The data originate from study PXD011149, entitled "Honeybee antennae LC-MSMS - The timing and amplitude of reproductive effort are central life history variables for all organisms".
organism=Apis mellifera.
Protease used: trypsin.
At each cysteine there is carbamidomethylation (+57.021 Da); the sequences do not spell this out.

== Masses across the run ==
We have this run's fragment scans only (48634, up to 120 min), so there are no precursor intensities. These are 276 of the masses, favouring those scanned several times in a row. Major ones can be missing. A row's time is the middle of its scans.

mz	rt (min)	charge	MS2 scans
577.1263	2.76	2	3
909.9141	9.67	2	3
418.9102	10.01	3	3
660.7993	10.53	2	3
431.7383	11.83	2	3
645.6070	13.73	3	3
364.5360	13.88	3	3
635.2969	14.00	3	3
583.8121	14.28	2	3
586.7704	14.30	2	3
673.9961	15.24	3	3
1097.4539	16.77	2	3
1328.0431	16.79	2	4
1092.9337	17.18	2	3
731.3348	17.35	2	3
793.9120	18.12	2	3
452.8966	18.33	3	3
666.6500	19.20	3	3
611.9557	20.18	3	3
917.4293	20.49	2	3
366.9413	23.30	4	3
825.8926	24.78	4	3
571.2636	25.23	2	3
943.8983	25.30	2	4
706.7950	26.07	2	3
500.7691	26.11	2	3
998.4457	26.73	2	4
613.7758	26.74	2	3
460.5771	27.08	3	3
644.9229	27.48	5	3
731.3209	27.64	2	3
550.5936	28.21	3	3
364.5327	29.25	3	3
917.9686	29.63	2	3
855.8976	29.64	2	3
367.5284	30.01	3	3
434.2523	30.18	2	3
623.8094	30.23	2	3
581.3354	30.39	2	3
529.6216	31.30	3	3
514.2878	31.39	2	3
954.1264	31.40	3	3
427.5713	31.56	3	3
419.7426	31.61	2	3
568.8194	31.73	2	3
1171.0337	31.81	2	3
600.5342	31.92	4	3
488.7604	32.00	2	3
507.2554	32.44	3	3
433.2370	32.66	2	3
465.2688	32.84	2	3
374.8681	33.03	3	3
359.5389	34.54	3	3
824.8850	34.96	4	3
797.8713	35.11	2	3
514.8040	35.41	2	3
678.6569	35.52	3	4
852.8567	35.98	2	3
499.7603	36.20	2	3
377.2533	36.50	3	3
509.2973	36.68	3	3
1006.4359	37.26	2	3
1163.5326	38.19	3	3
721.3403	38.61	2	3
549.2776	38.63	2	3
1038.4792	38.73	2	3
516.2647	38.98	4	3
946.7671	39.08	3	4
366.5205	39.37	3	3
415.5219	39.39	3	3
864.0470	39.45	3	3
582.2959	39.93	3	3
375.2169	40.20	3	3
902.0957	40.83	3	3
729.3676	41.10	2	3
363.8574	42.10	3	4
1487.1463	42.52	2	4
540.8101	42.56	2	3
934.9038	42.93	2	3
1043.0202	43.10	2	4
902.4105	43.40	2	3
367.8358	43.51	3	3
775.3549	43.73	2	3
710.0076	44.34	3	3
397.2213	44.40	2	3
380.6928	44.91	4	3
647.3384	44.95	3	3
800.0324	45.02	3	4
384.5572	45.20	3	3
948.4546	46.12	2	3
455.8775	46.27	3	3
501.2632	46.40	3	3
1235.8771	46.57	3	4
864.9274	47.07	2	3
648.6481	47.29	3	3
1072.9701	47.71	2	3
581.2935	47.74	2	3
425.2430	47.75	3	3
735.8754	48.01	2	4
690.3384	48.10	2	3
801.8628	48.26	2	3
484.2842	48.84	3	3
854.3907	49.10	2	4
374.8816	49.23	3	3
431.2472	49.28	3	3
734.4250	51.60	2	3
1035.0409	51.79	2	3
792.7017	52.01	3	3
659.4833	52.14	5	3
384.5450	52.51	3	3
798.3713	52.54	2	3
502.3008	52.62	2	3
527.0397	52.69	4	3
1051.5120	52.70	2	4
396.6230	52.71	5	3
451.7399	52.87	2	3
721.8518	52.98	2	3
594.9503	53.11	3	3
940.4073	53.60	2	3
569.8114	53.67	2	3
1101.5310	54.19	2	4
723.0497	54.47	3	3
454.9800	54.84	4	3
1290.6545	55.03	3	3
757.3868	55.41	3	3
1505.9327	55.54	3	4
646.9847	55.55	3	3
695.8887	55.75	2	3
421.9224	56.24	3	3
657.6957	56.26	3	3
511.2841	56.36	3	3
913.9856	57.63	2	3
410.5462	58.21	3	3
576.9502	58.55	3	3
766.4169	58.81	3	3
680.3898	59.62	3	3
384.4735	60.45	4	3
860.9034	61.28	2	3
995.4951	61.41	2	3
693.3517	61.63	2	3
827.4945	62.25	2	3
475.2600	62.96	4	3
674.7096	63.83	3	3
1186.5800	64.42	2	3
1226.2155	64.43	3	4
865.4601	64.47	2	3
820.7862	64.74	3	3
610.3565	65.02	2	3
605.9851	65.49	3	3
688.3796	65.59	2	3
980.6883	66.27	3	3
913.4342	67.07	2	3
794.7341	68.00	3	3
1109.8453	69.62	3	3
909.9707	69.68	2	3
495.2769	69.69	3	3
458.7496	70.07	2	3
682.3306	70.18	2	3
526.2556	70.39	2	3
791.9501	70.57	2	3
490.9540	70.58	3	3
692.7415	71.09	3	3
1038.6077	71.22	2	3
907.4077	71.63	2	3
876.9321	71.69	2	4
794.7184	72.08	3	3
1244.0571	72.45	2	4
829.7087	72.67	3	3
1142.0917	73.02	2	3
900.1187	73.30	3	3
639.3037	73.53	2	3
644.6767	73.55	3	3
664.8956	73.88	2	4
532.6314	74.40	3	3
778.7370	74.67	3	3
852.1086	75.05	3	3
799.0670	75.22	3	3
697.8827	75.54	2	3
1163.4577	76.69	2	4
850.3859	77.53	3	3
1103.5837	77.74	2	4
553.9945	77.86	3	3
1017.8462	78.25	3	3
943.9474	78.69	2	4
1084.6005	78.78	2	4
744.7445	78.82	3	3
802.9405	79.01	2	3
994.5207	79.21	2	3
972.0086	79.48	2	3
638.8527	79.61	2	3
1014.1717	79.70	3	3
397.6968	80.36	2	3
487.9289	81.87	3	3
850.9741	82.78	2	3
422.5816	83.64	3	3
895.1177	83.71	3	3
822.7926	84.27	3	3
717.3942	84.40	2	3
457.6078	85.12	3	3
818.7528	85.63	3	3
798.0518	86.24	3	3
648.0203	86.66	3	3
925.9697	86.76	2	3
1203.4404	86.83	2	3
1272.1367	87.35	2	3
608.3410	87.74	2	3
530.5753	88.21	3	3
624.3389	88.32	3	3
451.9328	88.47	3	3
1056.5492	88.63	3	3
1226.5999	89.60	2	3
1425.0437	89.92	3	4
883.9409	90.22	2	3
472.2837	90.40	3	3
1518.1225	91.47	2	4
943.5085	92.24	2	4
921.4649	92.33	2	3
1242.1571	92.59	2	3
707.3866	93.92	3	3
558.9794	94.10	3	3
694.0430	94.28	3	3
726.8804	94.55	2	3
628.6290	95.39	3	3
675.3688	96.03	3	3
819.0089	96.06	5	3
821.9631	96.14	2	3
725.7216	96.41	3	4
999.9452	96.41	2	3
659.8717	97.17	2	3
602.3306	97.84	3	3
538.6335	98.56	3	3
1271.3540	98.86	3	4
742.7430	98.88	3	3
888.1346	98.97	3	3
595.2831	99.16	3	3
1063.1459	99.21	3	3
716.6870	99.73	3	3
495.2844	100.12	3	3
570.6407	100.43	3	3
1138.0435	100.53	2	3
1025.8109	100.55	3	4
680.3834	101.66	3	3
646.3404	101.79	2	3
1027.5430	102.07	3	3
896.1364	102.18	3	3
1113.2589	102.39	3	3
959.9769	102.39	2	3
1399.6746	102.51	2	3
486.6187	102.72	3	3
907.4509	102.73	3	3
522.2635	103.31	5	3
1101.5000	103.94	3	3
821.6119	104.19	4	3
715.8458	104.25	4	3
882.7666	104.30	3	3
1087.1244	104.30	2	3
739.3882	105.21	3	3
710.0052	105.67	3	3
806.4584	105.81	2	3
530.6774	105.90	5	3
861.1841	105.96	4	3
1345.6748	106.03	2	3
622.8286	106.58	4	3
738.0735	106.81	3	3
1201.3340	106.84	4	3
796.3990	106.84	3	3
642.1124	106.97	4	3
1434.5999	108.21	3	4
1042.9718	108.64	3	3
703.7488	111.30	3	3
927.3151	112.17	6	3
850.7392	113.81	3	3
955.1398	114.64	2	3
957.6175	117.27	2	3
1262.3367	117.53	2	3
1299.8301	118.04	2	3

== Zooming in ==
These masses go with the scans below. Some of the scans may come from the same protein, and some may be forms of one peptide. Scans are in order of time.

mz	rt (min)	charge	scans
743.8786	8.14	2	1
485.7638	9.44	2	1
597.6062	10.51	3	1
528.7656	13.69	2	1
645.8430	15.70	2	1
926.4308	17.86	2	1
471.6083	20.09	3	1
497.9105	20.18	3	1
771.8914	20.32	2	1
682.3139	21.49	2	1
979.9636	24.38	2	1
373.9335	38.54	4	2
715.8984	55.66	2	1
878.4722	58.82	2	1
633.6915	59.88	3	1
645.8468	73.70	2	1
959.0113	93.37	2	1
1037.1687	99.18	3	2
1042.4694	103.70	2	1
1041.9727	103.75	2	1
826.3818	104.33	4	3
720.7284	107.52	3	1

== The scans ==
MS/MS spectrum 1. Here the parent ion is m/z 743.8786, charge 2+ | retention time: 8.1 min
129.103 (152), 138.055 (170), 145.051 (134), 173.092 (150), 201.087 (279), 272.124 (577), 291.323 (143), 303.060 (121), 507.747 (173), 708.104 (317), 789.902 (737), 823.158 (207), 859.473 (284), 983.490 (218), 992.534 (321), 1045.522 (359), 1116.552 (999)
Putative IDs:
#1 EAAVAADDDRKPTK (0.90)
Explained peaks:
129.103  y1-18
173.092  a2
201.087  b2
272.124  b3
859.473  y7
1045.522  y9
1116.552  y10

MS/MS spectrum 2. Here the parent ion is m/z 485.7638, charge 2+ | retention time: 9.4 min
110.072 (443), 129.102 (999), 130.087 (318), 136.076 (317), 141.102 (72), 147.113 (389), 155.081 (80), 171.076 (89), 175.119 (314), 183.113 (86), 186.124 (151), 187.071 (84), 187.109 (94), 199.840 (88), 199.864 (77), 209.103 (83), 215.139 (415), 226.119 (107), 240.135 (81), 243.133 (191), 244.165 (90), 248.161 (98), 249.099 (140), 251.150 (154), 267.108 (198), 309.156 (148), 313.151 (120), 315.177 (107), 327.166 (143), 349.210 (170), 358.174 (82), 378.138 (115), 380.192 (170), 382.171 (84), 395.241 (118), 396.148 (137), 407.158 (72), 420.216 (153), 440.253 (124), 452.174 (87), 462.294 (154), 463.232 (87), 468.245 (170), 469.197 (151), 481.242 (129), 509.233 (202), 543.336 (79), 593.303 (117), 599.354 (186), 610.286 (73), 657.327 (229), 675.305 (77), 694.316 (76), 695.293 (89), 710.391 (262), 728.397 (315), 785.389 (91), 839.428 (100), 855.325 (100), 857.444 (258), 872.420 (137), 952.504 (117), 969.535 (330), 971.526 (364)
Putative IDs:
#1 LEEHLTTK (0.99)
Explained peaks:
110.072  imm. H
129.102  y1-18
130.087  y1-17
147.113  y1
215.139  a2
243.133  b2
248.161  y2
349.210  y3
380.192  EHL internal
420.216  y7-18^2
462.294  y4
481.242  a4
509.233  b4
599.354  y5
710.391  y6-18
728.397  y6
839.428  y7-18
857.444  y7

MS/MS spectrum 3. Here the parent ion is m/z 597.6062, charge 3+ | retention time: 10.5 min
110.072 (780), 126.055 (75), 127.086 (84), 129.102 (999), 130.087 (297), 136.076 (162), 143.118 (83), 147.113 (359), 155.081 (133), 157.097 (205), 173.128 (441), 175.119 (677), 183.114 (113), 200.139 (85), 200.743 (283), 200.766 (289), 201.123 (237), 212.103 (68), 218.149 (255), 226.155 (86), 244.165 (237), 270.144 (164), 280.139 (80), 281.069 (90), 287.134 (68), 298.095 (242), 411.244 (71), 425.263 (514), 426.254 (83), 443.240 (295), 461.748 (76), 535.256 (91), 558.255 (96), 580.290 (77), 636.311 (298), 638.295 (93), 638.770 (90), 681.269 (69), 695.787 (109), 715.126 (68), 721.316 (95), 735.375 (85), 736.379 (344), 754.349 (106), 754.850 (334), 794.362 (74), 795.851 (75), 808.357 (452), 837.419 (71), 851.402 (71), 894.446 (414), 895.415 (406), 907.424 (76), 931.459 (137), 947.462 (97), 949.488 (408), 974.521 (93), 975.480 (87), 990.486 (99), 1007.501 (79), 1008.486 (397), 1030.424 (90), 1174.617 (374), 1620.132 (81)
Putative IDs:
#1 LSSLDGSTDHEQESGTK (0.90)
Explained peaks:
110.072  imm. H
129.102  y1-18
130.087  y1-17
147.113  y1
173.128  a2
183.114  b2-18
201.123  b2
270.144  b3-18
695.787  y13^2
795.851  y15^2
1030.424  y9

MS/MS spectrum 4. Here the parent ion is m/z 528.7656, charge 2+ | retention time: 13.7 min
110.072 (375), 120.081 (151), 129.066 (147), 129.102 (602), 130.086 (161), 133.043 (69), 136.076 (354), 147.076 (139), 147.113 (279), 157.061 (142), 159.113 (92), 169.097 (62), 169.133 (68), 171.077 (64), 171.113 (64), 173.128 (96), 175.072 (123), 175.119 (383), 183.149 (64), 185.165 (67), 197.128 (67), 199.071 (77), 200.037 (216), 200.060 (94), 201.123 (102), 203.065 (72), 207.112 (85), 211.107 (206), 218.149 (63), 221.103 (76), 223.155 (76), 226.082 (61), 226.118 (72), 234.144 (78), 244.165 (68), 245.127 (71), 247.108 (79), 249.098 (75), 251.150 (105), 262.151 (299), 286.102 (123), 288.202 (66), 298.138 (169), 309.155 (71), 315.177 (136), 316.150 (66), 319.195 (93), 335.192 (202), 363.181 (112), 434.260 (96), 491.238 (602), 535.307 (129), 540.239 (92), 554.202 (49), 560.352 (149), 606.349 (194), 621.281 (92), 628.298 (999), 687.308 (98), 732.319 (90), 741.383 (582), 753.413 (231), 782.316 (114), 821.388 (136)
Putative IDs:
#1 SSEFATVTSK (0.99)
Explained peaks:
120.081  imm. F
129.102  y1-18
130.086  y1-17
147.076  a2
147.113  y1
157.061  b2-18
175.072  b2
234.144  y2
286.102  b3-18
335.192  y3
434.260  y4
535.307  y5
606.349  y6
753.413  y7

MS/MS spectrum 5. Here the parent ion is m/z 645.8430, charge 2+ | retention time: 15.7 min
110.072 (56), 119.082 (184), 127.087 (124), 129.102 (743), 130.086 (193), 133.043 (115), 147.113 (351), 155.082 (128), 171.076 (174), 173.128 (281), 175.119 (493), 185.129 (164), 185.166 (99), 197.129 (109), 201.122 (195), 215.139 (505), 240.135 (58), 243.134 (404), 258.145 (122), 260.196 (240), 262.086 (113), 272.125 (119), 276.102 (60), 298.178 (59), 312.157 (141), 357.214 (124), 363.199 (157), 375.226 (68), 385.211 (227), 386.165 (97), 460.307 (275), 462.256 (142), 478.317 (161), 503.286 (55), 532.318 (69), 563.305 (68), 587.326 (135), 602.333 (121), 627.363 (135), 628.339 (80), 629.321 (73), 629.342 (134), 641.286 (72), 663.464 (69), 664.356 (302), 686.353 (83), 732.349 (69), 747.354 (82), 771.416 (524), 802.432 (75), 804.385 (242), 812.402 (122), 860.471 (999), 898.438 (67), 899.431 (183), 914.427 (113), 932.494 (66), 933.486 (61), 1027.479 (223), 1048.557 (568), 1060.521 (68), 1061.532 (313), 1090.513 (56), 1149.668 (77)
Putative IDs:
#1 LESTPVTTSVEK (0.99)
Explained peaks:
129.102  y1-18
130.086  y1-17
147.113  y1
215.139  a2
243.134  b2
258.145  y2-18
298.178  TPV internal
312.157  b3-18
357.214  y3-18
375.226  y3
385.211  STPV internal
462.256  y4
563.305  y5
664.356  y6
860.471  y8
898.438  b9-18
1048.557  y10

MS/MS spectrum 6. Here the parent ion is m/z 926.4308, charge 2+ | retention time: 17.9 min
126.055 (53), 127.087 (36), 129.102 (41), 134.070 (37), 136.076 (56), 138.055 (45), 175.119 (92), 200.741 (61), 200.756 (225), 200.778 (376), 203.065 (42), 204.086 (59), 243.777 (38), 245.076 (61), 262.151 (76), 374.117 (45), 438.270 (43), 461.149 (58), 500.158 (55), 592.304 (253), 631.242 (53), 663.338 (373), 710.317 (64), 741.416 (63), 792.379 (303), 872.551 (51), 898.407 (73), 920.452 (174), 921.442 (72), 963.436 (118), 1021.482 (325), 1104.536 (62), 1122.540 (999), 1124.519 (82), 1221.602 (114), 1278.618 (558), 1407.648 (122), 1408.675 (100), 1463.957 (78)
Putative IDs:
#1 LSDEEGVTTQEAGSSVSR (0.99)
Explained peaks:
175.119  y1
203.065  SD internal
245.076  DE internal
262.151  y2
374.117  DEE internal
461.149  SDEE internal
592.304  y6
663.338  y7
792.379  y8
920.452  y9
1021.482  y10
1104.536  y11-18
1122.540  y11
1221.602  y12
1278.618  y13
1407.648  y14

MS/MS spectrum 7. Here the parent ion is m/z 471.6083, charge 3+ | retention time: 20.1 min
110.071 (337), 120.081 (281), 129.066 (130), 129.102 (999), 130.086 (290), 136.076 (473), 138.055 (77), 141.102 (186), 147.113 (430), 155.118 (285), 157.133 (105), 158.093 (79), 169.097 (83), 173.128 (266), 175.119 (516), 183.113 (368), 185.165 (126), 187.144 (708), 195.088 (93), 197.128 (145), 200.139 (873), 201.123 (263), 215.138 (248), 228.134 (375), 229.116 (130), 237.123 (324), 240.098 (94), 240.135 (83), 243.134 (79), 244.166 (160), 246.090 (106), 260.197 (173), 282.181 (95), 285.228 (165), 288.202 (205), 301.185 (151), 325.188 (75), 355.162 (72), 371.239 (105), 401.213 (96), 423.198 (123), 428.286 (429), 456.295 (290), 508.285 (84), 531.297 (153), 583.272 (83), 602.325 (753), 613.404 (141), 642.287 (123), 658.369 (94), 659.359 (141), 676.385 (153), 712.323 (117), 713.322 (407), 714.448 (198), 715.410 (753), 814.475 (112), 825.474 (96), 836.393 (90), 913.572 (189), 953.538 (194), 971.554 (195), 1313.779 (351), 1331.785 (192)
Putative IDs:
#1 NITIEQTGKPALK (0.99)
Explained peaks:
129.102  y1-18
130.086  y1-17
147.113  y1
200.139  a2
228.134  b2
260.197  y2
282.181  PAL internal
301.185  a3
428.286  y4
613.404  y6
714.448  y7
825.474  y8-17
953.538  y9-18
971.554  y9

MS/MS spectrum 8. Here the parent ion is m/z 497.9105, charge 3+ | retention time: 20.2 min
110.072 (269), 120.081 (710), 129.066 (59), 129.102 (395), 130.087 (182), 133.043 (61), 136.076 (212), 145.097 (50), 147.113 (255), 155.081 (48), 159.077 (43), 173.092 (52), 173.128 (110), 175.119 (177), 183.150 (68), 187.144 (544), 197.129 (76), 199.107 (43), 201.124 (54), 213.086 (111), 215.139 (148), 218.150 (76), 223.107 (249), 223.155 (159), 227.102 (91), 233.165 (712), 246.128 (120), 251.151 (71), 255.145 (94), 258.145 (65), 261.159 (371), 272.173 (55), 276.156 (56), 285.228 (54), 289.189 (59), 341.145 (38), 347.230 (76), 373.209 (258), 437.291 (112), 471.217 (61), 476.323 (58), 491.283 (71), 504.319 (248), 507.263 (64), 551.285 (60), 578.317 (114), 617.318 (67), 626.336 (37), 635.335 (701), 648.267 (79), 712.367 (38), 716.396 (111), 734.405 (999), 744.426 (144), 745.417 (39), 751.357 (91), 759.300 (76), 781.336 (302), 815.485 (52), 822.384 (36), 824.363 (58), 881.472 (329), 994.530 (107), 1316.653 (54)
Putative IDs:
#1 KYLVPDQCDPEK (0.99)
Explained peaks:
129.102  y1-18
130.087  y1-17
133.043  imm. C(cam)
136.076  imm. Y
147.113  y1
258.145  y2-18
276.156  y2
373.209  y3
476.323  a4
504.319  b4
648.267  y5
716.396  b6
759.300  y6-17

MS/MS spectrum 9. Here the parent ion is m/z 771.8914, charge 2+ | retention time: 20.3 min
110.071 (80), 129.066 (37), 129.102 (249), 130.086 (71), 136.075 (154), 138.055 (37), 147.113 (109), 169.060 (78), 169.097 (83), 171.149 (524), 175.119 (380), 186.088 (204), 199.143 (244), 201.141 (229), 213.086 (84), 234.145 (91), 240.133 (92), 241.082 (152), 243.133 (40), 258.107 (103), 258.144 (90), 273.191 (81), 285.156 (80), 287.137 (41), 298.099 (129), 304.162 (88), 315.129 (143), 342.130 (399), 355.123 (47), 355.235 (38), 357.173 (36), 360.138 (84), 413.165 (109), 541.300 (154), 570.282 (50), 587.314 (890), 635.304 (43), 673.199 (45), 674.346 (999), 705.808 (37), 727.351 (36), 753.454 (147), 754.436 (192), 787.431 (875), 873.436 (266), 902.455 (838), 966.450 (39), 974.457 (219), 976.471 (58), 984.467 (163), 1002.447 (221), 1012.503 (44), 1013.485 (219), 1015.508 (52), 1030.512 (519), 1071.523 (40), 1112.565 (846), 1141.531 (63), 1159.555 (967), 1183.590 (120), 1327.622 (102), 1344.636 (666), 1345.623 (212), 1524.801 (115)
Putative IDs:
#1 VVGQEQDLSPSVER (0.99)
Explained peaks:
171.149  a2
175.119  y1
186.088  GQ internal
199.143  b2
258.107  QE internal
285.156  VGQ internal
287.137  y2-17
304.162  y2
315.129  GQE internal
357.173  QDL internal
570.282  y5-17
587.314  y5
635.304  y11-18^2
674.346  y6
787.431  y7
902.455  y8
1012.503  y9-18
1013.485  y9-17
1030.512  y9
1159.555  y10
1344.636  y12

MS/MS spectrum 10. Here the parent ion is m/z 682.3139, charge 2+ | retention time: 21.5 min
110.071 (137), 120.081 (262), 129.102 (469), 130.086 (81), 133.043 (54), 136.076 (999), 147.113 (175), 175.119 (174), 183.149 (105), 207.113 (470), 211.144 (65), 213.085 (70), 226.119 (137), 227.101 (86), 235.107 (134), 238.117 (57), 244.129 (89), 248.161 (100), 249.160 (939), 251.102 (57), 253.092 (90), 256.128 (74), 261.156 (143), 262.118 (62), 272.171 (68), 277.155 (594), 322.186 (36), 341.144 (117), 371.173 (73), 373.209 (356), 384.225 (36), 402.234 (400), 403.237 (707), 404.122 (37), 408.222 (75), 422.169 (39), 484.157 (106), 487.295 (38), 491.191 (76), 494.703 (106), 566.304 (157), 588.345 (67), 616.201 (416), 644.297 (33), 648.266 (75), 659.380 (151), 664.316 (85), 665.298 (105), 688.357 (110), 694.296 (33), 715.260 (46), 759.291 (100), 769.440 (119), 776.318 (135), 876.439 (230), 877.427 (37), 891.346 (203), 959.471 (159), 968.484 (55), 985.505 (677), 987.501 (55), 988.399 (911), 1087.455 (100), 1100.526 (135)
Relative to scan 8, the neutral mass is about 128.10 Da lighter. The peaks in common include scan 8's y1, y3 and y5.
Putative IDs:
#1 YLVPDQCDPEK (0.99)
Explained peaks:
129.102  y1-18
130.086  y1-17
133.043  imm. C(cam)
136.076  imm. Y
147.113  y1
249.160  a2
277.155  b2
341.144  PDQ internal
373.209  y3
404.122  DQC internal
494.703  y8^2
616.201  PDQCD internal
648.266  y5
759.291  y6-17
776.318  y6
891.346  y7
988.399  y8
1087.455  y9

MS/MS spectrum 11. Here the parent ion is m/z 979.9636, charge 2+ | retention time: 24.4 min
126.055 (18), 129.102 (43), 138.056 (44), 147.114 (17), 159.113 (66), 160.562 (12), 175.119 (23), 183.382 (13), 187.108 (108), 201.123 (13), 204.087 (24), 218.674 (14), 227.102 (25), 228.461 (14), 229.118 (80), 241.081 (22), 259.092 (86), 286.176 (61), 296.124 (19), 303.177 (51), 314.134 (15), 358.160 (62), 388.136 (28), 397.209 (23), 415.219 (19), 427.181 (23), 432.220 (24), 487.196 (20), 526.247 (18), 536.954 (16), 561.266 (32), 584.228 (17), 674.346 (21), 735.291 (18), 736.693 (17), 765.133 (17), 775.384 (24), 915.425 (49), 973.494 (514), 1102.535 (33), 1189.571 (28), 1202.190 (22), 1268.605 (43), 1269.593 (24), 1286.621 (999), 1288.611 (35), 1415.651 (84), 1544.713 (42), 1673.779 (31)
Putative IDs:
#1 SVVEEEPSEPTTIEEQR (0.99)
Explained peaks:
159.113  a2
175.119  y1
187.108  b2
201.123  VE-28 internal
227.102  EP internal
229.118  VE internal
241.081  EE-18 internal
259.092  EE internal
286.176  b3
296.124  EPS-18 internal
303.177  y2
314.134  EPS internal
358.160  VEE internal
388.136  EEE internal
397.209  b4-18
415.219  b4
432.220  y3
526.247  b5-18
561.266  y4
674.346  y5
973.494  y8
1102.535  y9
1189.571  y10
1268.605  y11-18
1269.593  y11-17
1286.621  y11
1415.651  y12
1544.713  y13

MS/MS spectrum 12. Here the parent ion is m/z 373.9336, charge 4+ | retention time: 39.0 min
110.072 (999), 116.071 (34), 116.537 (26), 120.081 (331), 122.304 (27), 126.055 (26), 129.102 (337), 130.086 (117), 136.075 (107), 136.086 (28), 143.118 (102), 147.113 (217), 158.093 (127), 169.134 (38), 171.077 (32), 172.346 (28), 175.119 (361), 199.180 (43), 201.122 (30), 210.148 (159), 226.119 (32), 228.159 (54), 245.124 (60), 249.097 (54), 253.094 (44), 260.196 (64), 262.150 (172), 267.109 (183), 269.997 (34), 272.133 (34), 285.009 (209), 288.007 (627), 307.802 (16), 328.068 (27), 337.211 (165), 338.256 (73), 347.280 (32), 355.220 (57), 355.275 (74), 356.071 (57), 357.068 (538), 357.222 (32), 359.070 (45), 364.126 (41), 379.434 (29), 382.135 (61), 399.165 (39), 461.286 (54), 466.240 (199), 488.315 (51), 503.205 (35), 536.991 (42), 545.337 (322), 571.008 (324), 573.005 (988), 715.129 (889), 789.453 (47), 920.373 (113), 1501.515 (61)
Putative IDs:
#1 HEDKADDHGLISR (0.99)
Explained peaks:
110.072  imm. H
158.093  y1-17
175.119  y1
245.124  y2-17
249.097  b2-18
262.150  y2
267.109  b2
357.222  y3-18
364.126  b3-18
382.135  b3
488.315  y4
503.205  b9^2
545.337  y5

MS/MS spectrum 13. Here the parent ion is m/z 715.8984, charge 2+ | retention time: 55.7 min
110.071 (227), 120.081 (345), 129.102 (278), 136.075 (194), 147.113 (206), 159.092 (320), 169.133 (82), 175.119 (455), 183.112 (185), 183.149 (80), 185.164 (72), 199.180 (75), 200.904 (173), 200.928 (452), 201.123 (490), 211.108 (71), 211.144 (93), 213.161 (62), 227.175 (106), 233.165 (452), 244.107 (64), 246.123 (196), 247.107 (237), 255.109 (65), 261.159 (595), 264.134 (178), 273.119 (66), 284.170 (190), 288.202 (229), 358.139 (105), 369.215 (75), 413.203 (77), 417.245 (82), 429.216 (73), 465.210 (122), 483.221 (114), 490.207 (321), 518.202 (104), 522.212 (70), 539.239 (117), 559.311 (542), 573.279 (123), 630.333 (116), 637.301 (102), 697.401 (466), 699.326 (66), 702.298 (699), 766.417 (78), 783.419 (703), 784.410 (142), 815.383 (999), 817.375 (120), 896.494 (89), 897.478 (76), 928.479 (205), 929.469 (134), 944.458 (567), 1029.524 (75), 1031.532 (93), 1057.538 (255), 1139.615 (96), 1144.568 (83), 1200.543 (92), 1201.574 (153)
Putative IDs:
#1 LFILADQAPISDK (0.90)
Explained peaks:
120.081  imm. F
129.102  y1-18
147.113  y1
233.165  a2
261.159  b2
413.203  PISD internal
559.311  y5
784.410  b7-17
944.458  y9
1057.538  y10

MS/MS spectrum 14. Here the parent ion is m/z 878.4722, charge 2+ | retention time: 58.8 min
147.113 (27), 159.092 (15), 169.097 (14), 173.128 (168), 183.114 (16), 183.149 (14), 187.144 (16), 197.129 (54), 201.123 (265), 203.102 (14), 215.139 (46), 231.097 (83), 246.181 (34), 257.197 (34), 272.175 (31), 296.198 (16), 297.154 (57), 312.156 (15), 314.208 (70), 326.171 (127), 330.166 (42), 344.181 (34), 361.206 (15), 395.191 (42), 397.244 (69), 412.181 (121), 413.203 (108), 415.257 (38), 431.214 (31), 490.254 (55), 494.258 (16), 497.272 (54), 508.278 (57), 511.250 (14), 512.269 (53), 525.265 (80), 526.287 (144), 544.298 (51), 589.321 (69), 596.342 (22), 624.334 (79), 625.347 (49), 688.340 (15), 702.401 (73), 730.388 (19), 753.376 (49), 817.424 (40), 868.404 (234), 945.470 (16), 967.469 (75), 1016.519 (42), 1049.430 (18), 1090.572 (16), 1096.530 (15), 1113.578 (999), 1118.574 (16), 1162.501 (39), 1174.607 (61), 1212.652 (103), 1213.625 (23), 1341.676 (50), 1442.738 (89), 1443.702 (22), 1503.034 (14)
Putative IDs:
#1 TVITEVPAQDIVEDVK (0.99)
Explained peaks:
147.113  y1
169.097  PA internal
173.128  a2
183.114  b2-18
187.144  IT-28 internal
197.129  VP internal
201.123  b2
203.102  TE-28 internal
215.139  IT internal
231.097  TE internal
246.181  y2
296.198  b3-18
297.154  PAQ internal
312.156  TEV-18 internal
314.208  b3
326.171  EVP internal
330.166  TEV internal
344.181  y3-17
361.206  y3
397.244  b4-18
412.181  PAQD internal
415.257  b4
490.254  y4
525.265  PAQDI internal
526.287  b5-18
544.298  b5
589.321  y5
624.334  PAQDIV internal
625.347  b6-18
702.401  y6
817.424  y7
945.470  y8
1016.519  y9
1113.578  y10
1212.652  y11
1341.676  y12
1442.738  y13

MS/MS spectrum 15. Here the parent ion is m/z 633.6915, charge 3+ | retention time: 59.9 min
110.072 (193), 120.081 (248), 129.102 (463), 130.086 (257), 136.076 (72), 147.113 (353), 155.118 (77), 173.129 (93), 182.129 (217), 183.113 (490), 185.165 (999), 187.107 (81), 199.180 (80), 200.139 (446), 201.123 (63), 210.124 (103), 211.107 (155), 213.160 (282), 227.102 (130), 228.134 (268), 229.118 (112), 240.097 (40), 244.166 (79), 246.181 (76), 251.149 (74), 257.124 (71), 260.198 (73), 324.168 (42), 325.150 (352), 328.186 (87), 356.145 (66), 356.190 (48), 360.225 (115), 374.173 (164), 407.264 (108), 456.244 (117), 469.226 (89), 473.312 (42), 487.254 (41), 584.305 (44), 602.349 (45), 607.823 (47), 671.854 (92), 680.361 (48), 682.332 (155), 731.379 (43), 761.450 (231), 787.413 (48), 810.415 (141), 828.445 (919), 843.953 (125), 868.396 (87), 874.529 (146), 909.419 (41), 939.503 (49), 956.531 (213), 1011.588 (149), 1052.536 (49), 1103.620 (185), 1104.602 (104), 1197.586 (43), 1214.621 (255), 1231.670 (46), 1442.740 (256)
Putative IDs:
#1 VILDVQQFKPEEINVK (0.99)
Explained peaks:
120.081  imm. F
129.102  y1-18
130.086  y1-17
147.113  y1
185.165  a2
200.139  VQ-28 internal
201.123  LD-28 internal
213.160  b2
227.102  PE internal
228.134  VQ internal
229.118  LD internal
246.181  y2
257.124  QQ internal
328.186  LDV internal
356.145  PEE internal
356.190  VQQ internal
360.225  y3
456.244  LDVQ internal
469.226  PEEI internal
473.312  y4
602.349  y5
607.823  y10-17^2
671.854  y11-17^2
680.361  y11^2
731.379  y6
787.413  y13^2
828.445  y7
843.953  y14^2
939.503  y8-17
956.531  y8
1103.620  y9
1214.621  y10-17
1231.670  y10

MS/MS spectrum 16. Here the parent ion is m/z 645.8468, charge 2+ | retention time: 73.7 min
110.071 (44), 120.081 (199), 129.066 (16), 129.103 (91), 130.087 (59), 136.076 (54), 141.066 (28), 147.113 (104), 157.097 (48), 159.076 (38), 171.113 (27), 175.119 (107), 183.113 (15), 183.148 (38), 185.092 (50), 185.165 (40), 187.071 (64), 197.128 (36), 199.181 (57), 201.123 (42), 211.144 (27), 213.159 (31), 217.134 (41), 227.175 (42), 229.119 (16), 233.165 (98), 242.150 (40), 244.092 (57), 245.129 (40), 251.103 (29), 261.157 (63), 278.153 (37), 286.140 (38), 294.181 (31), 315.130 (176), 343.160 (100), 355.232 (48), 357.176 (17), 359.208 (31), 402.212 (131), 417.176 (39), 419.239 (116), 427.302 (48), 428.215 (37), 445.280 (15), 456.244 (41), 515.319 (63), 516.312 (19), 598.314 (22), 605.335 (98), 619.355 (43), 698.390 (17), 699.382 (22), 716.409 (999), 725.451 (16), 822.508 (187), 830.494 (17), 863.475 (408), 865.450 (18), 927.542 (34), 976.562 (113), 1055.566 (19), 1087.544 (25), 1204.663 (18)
Putative IDs:
#1 ADQLFPSIPFR (0.99)
Explained peaks:
120.081  imm. F
157.097  PS-28 internal
159.076  a2
175.119  y1
183.113  SI-18 internal
183.148  IP-28 internal
185.092  PS internal
187.071  b2
201.123  SI internal
211.144  IP internal
217.134  FP-28 internal
242.150  QL internal
244.092  DQ internal
245.129  FP internal
315.130  b3
357.176  DQL internal
402.212  y3-17
419.239  y3
428.215  b4
619.355  y5
699.382  y6-17
716.409  y6
863.475  y7
976.562  y8

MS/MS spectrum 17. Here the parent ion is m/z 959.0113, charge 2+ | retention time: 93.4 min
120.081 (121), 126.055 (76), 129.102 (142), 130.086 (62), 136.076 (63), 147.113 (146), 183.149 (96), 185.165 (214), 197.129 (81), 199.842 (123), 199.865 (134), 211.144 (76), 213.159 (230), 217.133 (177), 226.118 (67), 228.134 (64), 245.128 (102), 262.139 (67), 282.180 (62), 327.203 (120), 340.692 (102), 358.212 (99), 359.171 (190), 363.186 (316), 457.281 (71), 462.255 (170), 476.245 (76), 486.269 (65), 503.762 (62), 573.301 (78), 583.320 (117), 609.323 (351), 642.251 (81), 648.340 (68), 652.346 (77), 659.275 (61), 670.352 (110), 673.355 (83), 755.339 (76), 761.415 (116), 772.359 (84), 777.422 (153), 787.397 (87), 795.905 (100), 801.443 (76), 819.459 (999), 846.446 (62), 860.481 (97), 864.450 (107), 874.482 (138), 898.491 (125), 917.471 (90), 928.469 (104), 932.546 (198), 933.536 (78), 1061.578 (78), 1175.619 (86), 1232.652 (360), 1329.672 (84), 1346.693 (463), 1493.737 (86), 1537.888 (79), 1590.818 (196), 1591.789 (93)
Putative IDs:
#1 VLNPFNGNELPIFVTDK (0.99)
Explained peaks:
120.081  imm. F
129.102  y1-18
130.086  y1-17
147.113  y1
183.149  LP-28 internal
185.165  a2
211.144  LP internal
213.159  b2
217.133  PF-28 internal
228.134  LN internal
245.128  PF internal
262.139  y2
327.203  b3
358.212  PIF internal
359.171  NPF internal
363.186  y3
457.281  PIFV internal
462.255  y4
609.323  y5
659.275  PFNGNE internal
673.355  PIFVTD internal
787.397  y14-17^2
795.905  y14^2
801.443  y7-18
819.459  y7
932.546  y8
1061.578  y9
1175.619  y10
1232.652  y11
1329.672  y12-17
1346.693  y12
1590.818  y14

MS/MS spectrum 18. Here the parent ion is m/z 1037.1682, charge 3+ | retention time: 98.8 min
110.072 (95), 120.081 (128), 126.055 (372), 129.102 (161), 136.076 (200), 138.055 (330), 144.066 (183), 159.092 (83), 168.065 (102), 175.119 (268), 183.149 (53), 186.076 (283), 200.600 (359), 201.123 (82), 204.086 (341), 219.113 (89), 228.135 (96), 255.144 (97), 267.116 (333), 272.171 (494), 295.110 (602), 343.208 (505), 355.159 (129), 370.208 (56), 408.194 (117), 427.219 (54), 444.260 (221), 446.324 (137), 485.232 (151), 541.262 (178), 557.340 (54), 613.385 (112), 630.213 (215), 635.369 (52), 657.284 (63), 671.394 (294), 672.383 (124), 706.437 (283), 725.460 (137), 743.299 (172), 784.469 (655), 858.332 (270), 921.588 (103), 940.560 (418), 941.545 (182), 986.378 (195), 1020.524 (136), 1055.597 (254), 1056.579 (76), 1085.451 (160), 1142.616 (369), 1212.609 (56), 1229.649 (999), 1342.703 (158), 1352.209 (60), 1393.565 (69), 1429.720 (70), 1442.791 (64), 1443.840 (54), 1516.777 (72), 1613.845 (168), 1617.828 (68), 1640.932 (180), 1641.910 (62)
Putative IDs:
#1 YMIPEQCDIDQVTSSLSSDGVLNITAPR (0.99)
Explained peaks:
136.076  imm. Y
175.119  y1
201.123  VT internal
228.135  QV internal
255.144  y2-17
267.116  a2
272.171  y2
295.110  b2
343.208  y3
355.159  PEQ internal
408.194  b3
444.260  y4
557.340  y5
671.394  y6
743.299  PEQCDI internal
784.469  y7
940.560  y9
1055.597  y10
1142.616  y11
1212.609  y12-17
1229.649  y12
1393.565  b11
1516.777  y15
1617.828  y16

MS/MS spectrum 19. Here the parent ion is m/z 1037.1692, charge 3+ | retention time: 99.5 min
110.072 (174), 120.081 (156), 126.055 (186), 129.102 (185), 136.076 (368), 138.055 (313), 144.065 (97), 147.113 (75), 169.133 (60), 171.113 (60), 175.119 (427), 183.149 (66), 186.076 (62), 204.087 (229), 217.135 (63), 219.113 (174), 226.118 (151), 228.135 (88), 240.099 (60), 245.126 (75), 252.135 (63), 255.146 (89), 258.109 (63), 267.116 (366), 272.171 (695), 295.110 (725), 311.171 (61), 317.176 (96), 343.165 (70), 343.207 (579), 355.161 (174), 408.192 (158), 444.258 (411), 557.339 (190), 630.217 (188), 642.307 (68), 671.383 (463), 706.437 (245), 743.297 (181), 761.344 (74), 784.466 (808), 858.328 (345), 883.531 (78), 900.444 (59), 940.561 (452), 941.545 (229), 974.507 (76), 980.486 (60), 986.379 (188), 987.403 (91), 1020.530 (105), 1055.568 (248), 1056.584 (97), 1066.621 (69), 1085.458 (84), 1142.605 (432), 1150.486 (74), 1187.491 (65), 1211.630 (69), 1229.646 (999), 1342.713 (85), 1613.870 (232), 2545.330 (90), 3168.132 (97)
The same precursor as scan 18. Shared peaks include scan 18's y3, y4, y5, y6, y7, y9, y11 and y12.
Putative IDs:
#1 YMIPEQCDIDQVTSSLSSDGVLNITAPR (0.99)
Explained peaks:
136.076  imm. Y
175.119  y1
228.135  QV internal
240.099  EQ-18 internal
255.146  y2-17
258.109  EQ internal
267.116  a2
272.171  y2
295.110  b2
343.207  y3
355.161  PEQ internal
408.192  b3
444.258  y4
557.339  y5
630.217  PEQCD internal
671.383  y6
743.297  PEQCDI internal
784.466  y7
883.531  y8
940.561  y9
980.486  y19^2
1055.568  y10
1142.605  y11
1150.486  b9
1211.630  y12-18
1229.646  y12
1342.713  y13

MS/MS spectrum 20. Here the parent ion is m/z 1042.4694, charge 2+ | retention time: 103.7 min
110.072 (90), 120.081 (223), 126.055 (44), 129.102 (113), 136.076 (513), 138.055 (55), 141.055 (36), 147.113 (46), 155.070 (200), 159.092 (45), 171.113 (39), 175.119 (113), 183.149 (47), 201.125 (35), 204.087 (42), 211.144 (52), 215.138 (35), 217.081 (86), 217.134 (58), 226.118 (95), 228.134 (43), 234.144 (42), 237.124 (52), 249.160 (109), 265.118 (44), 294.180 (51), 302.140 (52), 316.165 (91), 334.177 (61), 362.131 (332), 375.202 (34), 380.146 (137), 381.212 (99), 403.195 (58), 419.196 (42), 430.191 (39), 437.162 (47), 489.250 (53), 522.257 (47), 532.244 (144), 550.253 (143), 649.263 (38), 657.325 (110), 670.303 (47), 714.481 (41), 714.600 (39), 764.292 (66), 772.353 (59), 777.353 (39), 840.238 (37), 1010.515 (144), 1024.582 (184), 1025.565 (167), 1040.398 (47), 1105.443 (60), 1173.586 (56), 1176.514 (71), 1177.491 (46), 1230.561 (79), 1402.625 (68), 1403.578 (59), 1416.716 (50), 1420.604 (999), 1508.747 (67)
Putative IDs:
#1 DTYIGIPFASMDDFEFSK isolated at M+1 (0.99)
Explained peaks:
120.081  imm. F
129.102  y1-18
136.076  imm. Y
147.113  y1
171.113  IG internal
183.149  IP-28 internal
211.144  IP internal
217.081  b2
234.144  y2
237.124  TY-28 internal
265.118  TY internal
316.165  PFA internal
334.177  YIG internal
362.131  b3-18
380.146  b3
381.212  y3
403.195  PFAS internal
522.257  a5
532.244  b5-18
550.253  b5
649.263  PFASMD internal
657.325  y5
772.353  y6
1105.443  y9
1402.625  y12-18
1403.578  y12-17
1420.604  y12

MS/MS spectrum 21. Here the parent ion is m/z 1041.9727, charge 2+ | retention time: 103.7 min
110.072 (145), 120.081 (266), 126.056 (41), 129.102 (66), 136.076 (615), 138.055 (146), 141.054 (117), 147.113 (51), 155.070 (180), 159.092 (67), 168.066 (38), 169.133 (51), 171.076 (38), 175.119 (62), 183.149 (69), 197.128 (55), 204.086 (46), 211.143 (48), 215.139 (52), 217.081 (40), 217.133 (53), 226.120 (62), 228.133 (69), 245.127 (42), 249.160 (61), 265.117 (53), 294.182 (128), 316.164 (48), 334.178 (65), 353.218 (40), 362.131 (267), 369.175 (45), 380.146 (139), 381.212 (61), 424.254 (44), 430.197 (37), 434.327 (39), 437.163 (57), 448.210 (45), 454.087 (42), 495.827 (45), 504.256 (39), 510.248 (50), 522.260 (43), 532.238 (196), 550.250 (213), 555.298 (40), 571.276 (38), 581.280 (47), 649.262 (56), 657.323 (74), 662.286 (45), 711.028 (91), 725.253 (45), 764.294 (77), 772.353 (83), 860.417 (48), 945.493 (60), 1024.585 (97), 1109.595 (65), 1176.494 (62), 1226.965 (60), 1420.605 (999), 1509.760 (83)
Putative IDs:
#1 DTYIGIPFASMDDFEFSK (0.98)
Explained peaks:
120.081  imm. F
129.102  y1-18
136.076  imm. Y
147.113  y1
183.149  IP-28 internal
211.143  IP internal
217.081  b2
217.133  PF-28 internal
245.127  PF internal
265.117  TY internal
316.164  PFA internal
334.178  YIG internal
362.131  b3-18
380.146  b3
381.212  y3
510.248  y4
532.238  b5-18
550.250  b5
649.262  PFASMD internal
657.323  y5
662.286  y11^2
772.353  y6
1176.494  y10
1420.605  y12

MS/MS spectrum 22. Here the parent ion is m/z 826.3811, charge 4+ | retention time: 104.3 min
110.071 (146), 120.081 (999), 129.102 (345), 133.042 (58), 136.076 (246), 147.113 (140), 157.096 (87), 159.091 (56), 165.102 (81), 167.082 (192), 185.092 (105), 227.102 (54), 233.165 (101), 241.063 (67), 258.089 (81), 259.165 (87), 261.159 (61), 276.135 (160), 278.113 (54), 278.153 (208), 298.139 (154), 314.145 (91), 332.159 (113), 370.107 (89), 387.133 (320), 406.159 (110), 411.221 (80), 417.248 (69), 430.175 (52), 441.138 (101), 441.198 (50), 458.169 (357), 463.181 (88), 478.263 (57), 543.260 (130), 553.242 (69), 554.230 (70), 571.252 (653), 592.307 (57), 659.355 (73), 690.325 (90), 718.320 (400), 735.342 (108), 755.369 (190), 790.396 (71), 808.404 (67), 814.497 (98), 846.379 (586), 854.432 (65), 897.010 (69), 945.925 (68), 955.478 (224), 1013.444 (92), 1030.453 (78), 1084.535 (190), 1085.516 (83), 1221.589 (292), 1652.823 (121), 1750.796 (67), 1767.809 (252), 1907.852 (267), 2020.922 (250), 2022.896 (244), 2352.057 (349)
Putative IDs: unknown

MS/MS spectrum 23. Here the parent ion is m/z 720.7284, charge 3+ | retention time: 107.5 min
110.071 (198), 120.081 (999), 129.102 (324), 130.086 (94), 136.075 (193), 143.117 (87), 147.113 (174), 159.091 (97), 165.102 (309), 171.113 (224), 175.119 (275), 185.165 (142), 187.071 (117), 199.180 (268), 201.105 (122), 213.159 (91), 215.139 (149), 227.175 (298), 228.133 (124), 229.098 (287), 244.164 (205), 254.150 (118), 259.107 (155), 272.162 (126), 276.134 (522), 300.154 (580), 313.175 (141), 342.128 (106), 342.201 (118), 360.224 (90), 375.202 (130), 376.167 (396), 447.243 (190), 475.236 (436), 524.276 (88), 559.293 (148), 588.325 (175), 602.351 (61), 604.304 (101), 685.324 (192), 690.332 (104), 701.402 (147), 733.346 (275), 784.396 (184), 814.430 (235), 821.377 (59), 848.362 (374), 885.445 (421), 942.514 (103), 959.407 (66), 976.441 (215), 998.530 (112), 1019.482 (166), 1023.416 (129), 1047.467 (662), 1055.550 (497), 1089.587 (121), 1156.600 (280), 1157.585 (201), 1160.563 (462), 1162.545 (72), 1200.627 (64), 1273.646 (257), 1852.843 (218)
Putative IDs:
#1 FQVILDVQQFKPDEINVK (0.90)
Explained peaks:
120.081  imm. F
129.102  y1-18
130.086  y1-17
147.113  y1
259.107  b2-17
276.134  b2
342.128  PDE internal
342.201  ILD internal
360.224  y3
375.202  b3
602.351  y5
814.430  y7
998.530  b17-18^2
1089.587  y9
Further peaks fit a co-eluting peptide: ADLIPMFVILAQDEQDSVR (3+, m/z 720.71): y1 175.119, b2 187.071, b3 300.154, y5 604.304, y6 733.346, y9 1047.467

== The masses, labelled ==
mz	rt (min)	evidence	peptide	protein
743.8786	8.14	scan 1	EAAVAADDDRKPTK	Titin (A0A7M7L336)
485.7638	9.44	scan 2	LEEHLTTK	Titin (A0A7M7L336)
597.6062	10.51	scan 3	LSSLDGSTDHEQESGTK	Titin (A0A7M7L336)
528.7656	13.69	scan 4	SSEFATVTSK	Titin (A0A7M7L336)
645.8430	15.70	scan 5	LESTPVTTSVEK	Titin (A0A7M7L336)
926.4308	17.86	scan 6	LSDEEGVTTQEAGSSVSR	Titin (A0A7M7L336)
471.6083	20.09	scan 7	NITIEQTGKPALK	a variant or close relative of Uncharacterized protein LOC410087 (A0A7M7L0R4)
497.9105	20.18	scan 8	KYLVPDQCDPEK	Uncharacterized protein LOC410087 (A0A7M7L0R4)
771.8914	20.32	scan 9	VVGQEQDLSPSVER	Titin (A0A7M7L336)
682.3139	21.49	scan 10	YLVPDQCDPEK	Uncharacterized protein LOC410087 (A0A7M7L0R4)
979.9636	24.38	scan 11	SVVEEEPSEPTTIEEQR	Titin (A0A7M7L336)
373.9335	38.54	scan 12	HEDKADDHGLISR	Uncharacterized protein LOC410087 (A0A7M7L0R4)
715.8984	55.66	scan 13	LFILADQAPISDK	leucine--tRNA ligase (A0A7M7M194)
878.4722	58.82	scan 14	TVITEVPAQDIVEDVK	Titin (A0A7M7L336)
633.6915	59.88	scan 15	VILDVQQFKPEEINVK	Uncharacterized protein LOC410087 (A0A7M7L0R4)
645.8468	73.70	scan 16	ADQLFPSIPFR	Uncharacterized protein LOC410087 (A0A7M7L0R4)
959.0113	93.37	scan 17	VLNPFNGNELPIFVTDK	leucine--tRNA ligase (A0A7M7M194)
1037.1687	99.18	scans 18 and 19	YMIPEQCDIDQVTSSLSSDGVLNITAPR	a variant or close relative of Uncharacterized protein LOC410087 (A0A7M7L0R4)
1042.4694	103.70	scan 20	DTYIGIPFASMDDFEFSK isolated at M+1	leucine--tRNA ligase (A0A7M7M194)
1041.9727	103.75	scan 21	DTYIGIPFASMDDFEFSK	leucine--tRNA ligase (A0A7M7M194)
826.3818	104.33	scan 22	unknown	-
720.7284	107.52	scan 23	FQVILDVQQFKPDEINVK	a variant or close relative of Uncharacterized protein LOC410087 (A0A7M7L0R4)

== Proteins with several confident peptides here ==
- Scans 1, 2, 3, 4, 5, 6, 9, 11 and 14: 9 peptides of Titin (LOC409981, A0A7M7L336). These scans cover residues 31-44, 264-275, 338-353, 675-682, 711-720, 823-840, 1276-1292, 1305-1318 and 1389-1405 of its 2661 residues.
- Scans 7, 8, 10, 12, 15, 16, 18, 19 and 23: 8 peptides of Uncharacterized protein LOC410087 (LOC410087, A0A7M7L0R4) or of its close relatives.
- Scans 13, 17, 20 and 21: 3 peptides of leucine--tRNA ligase (LOC552532, A0A7M7M194). These scans cover residues 254-270, 278-295 and 550-562 of its 798 residues.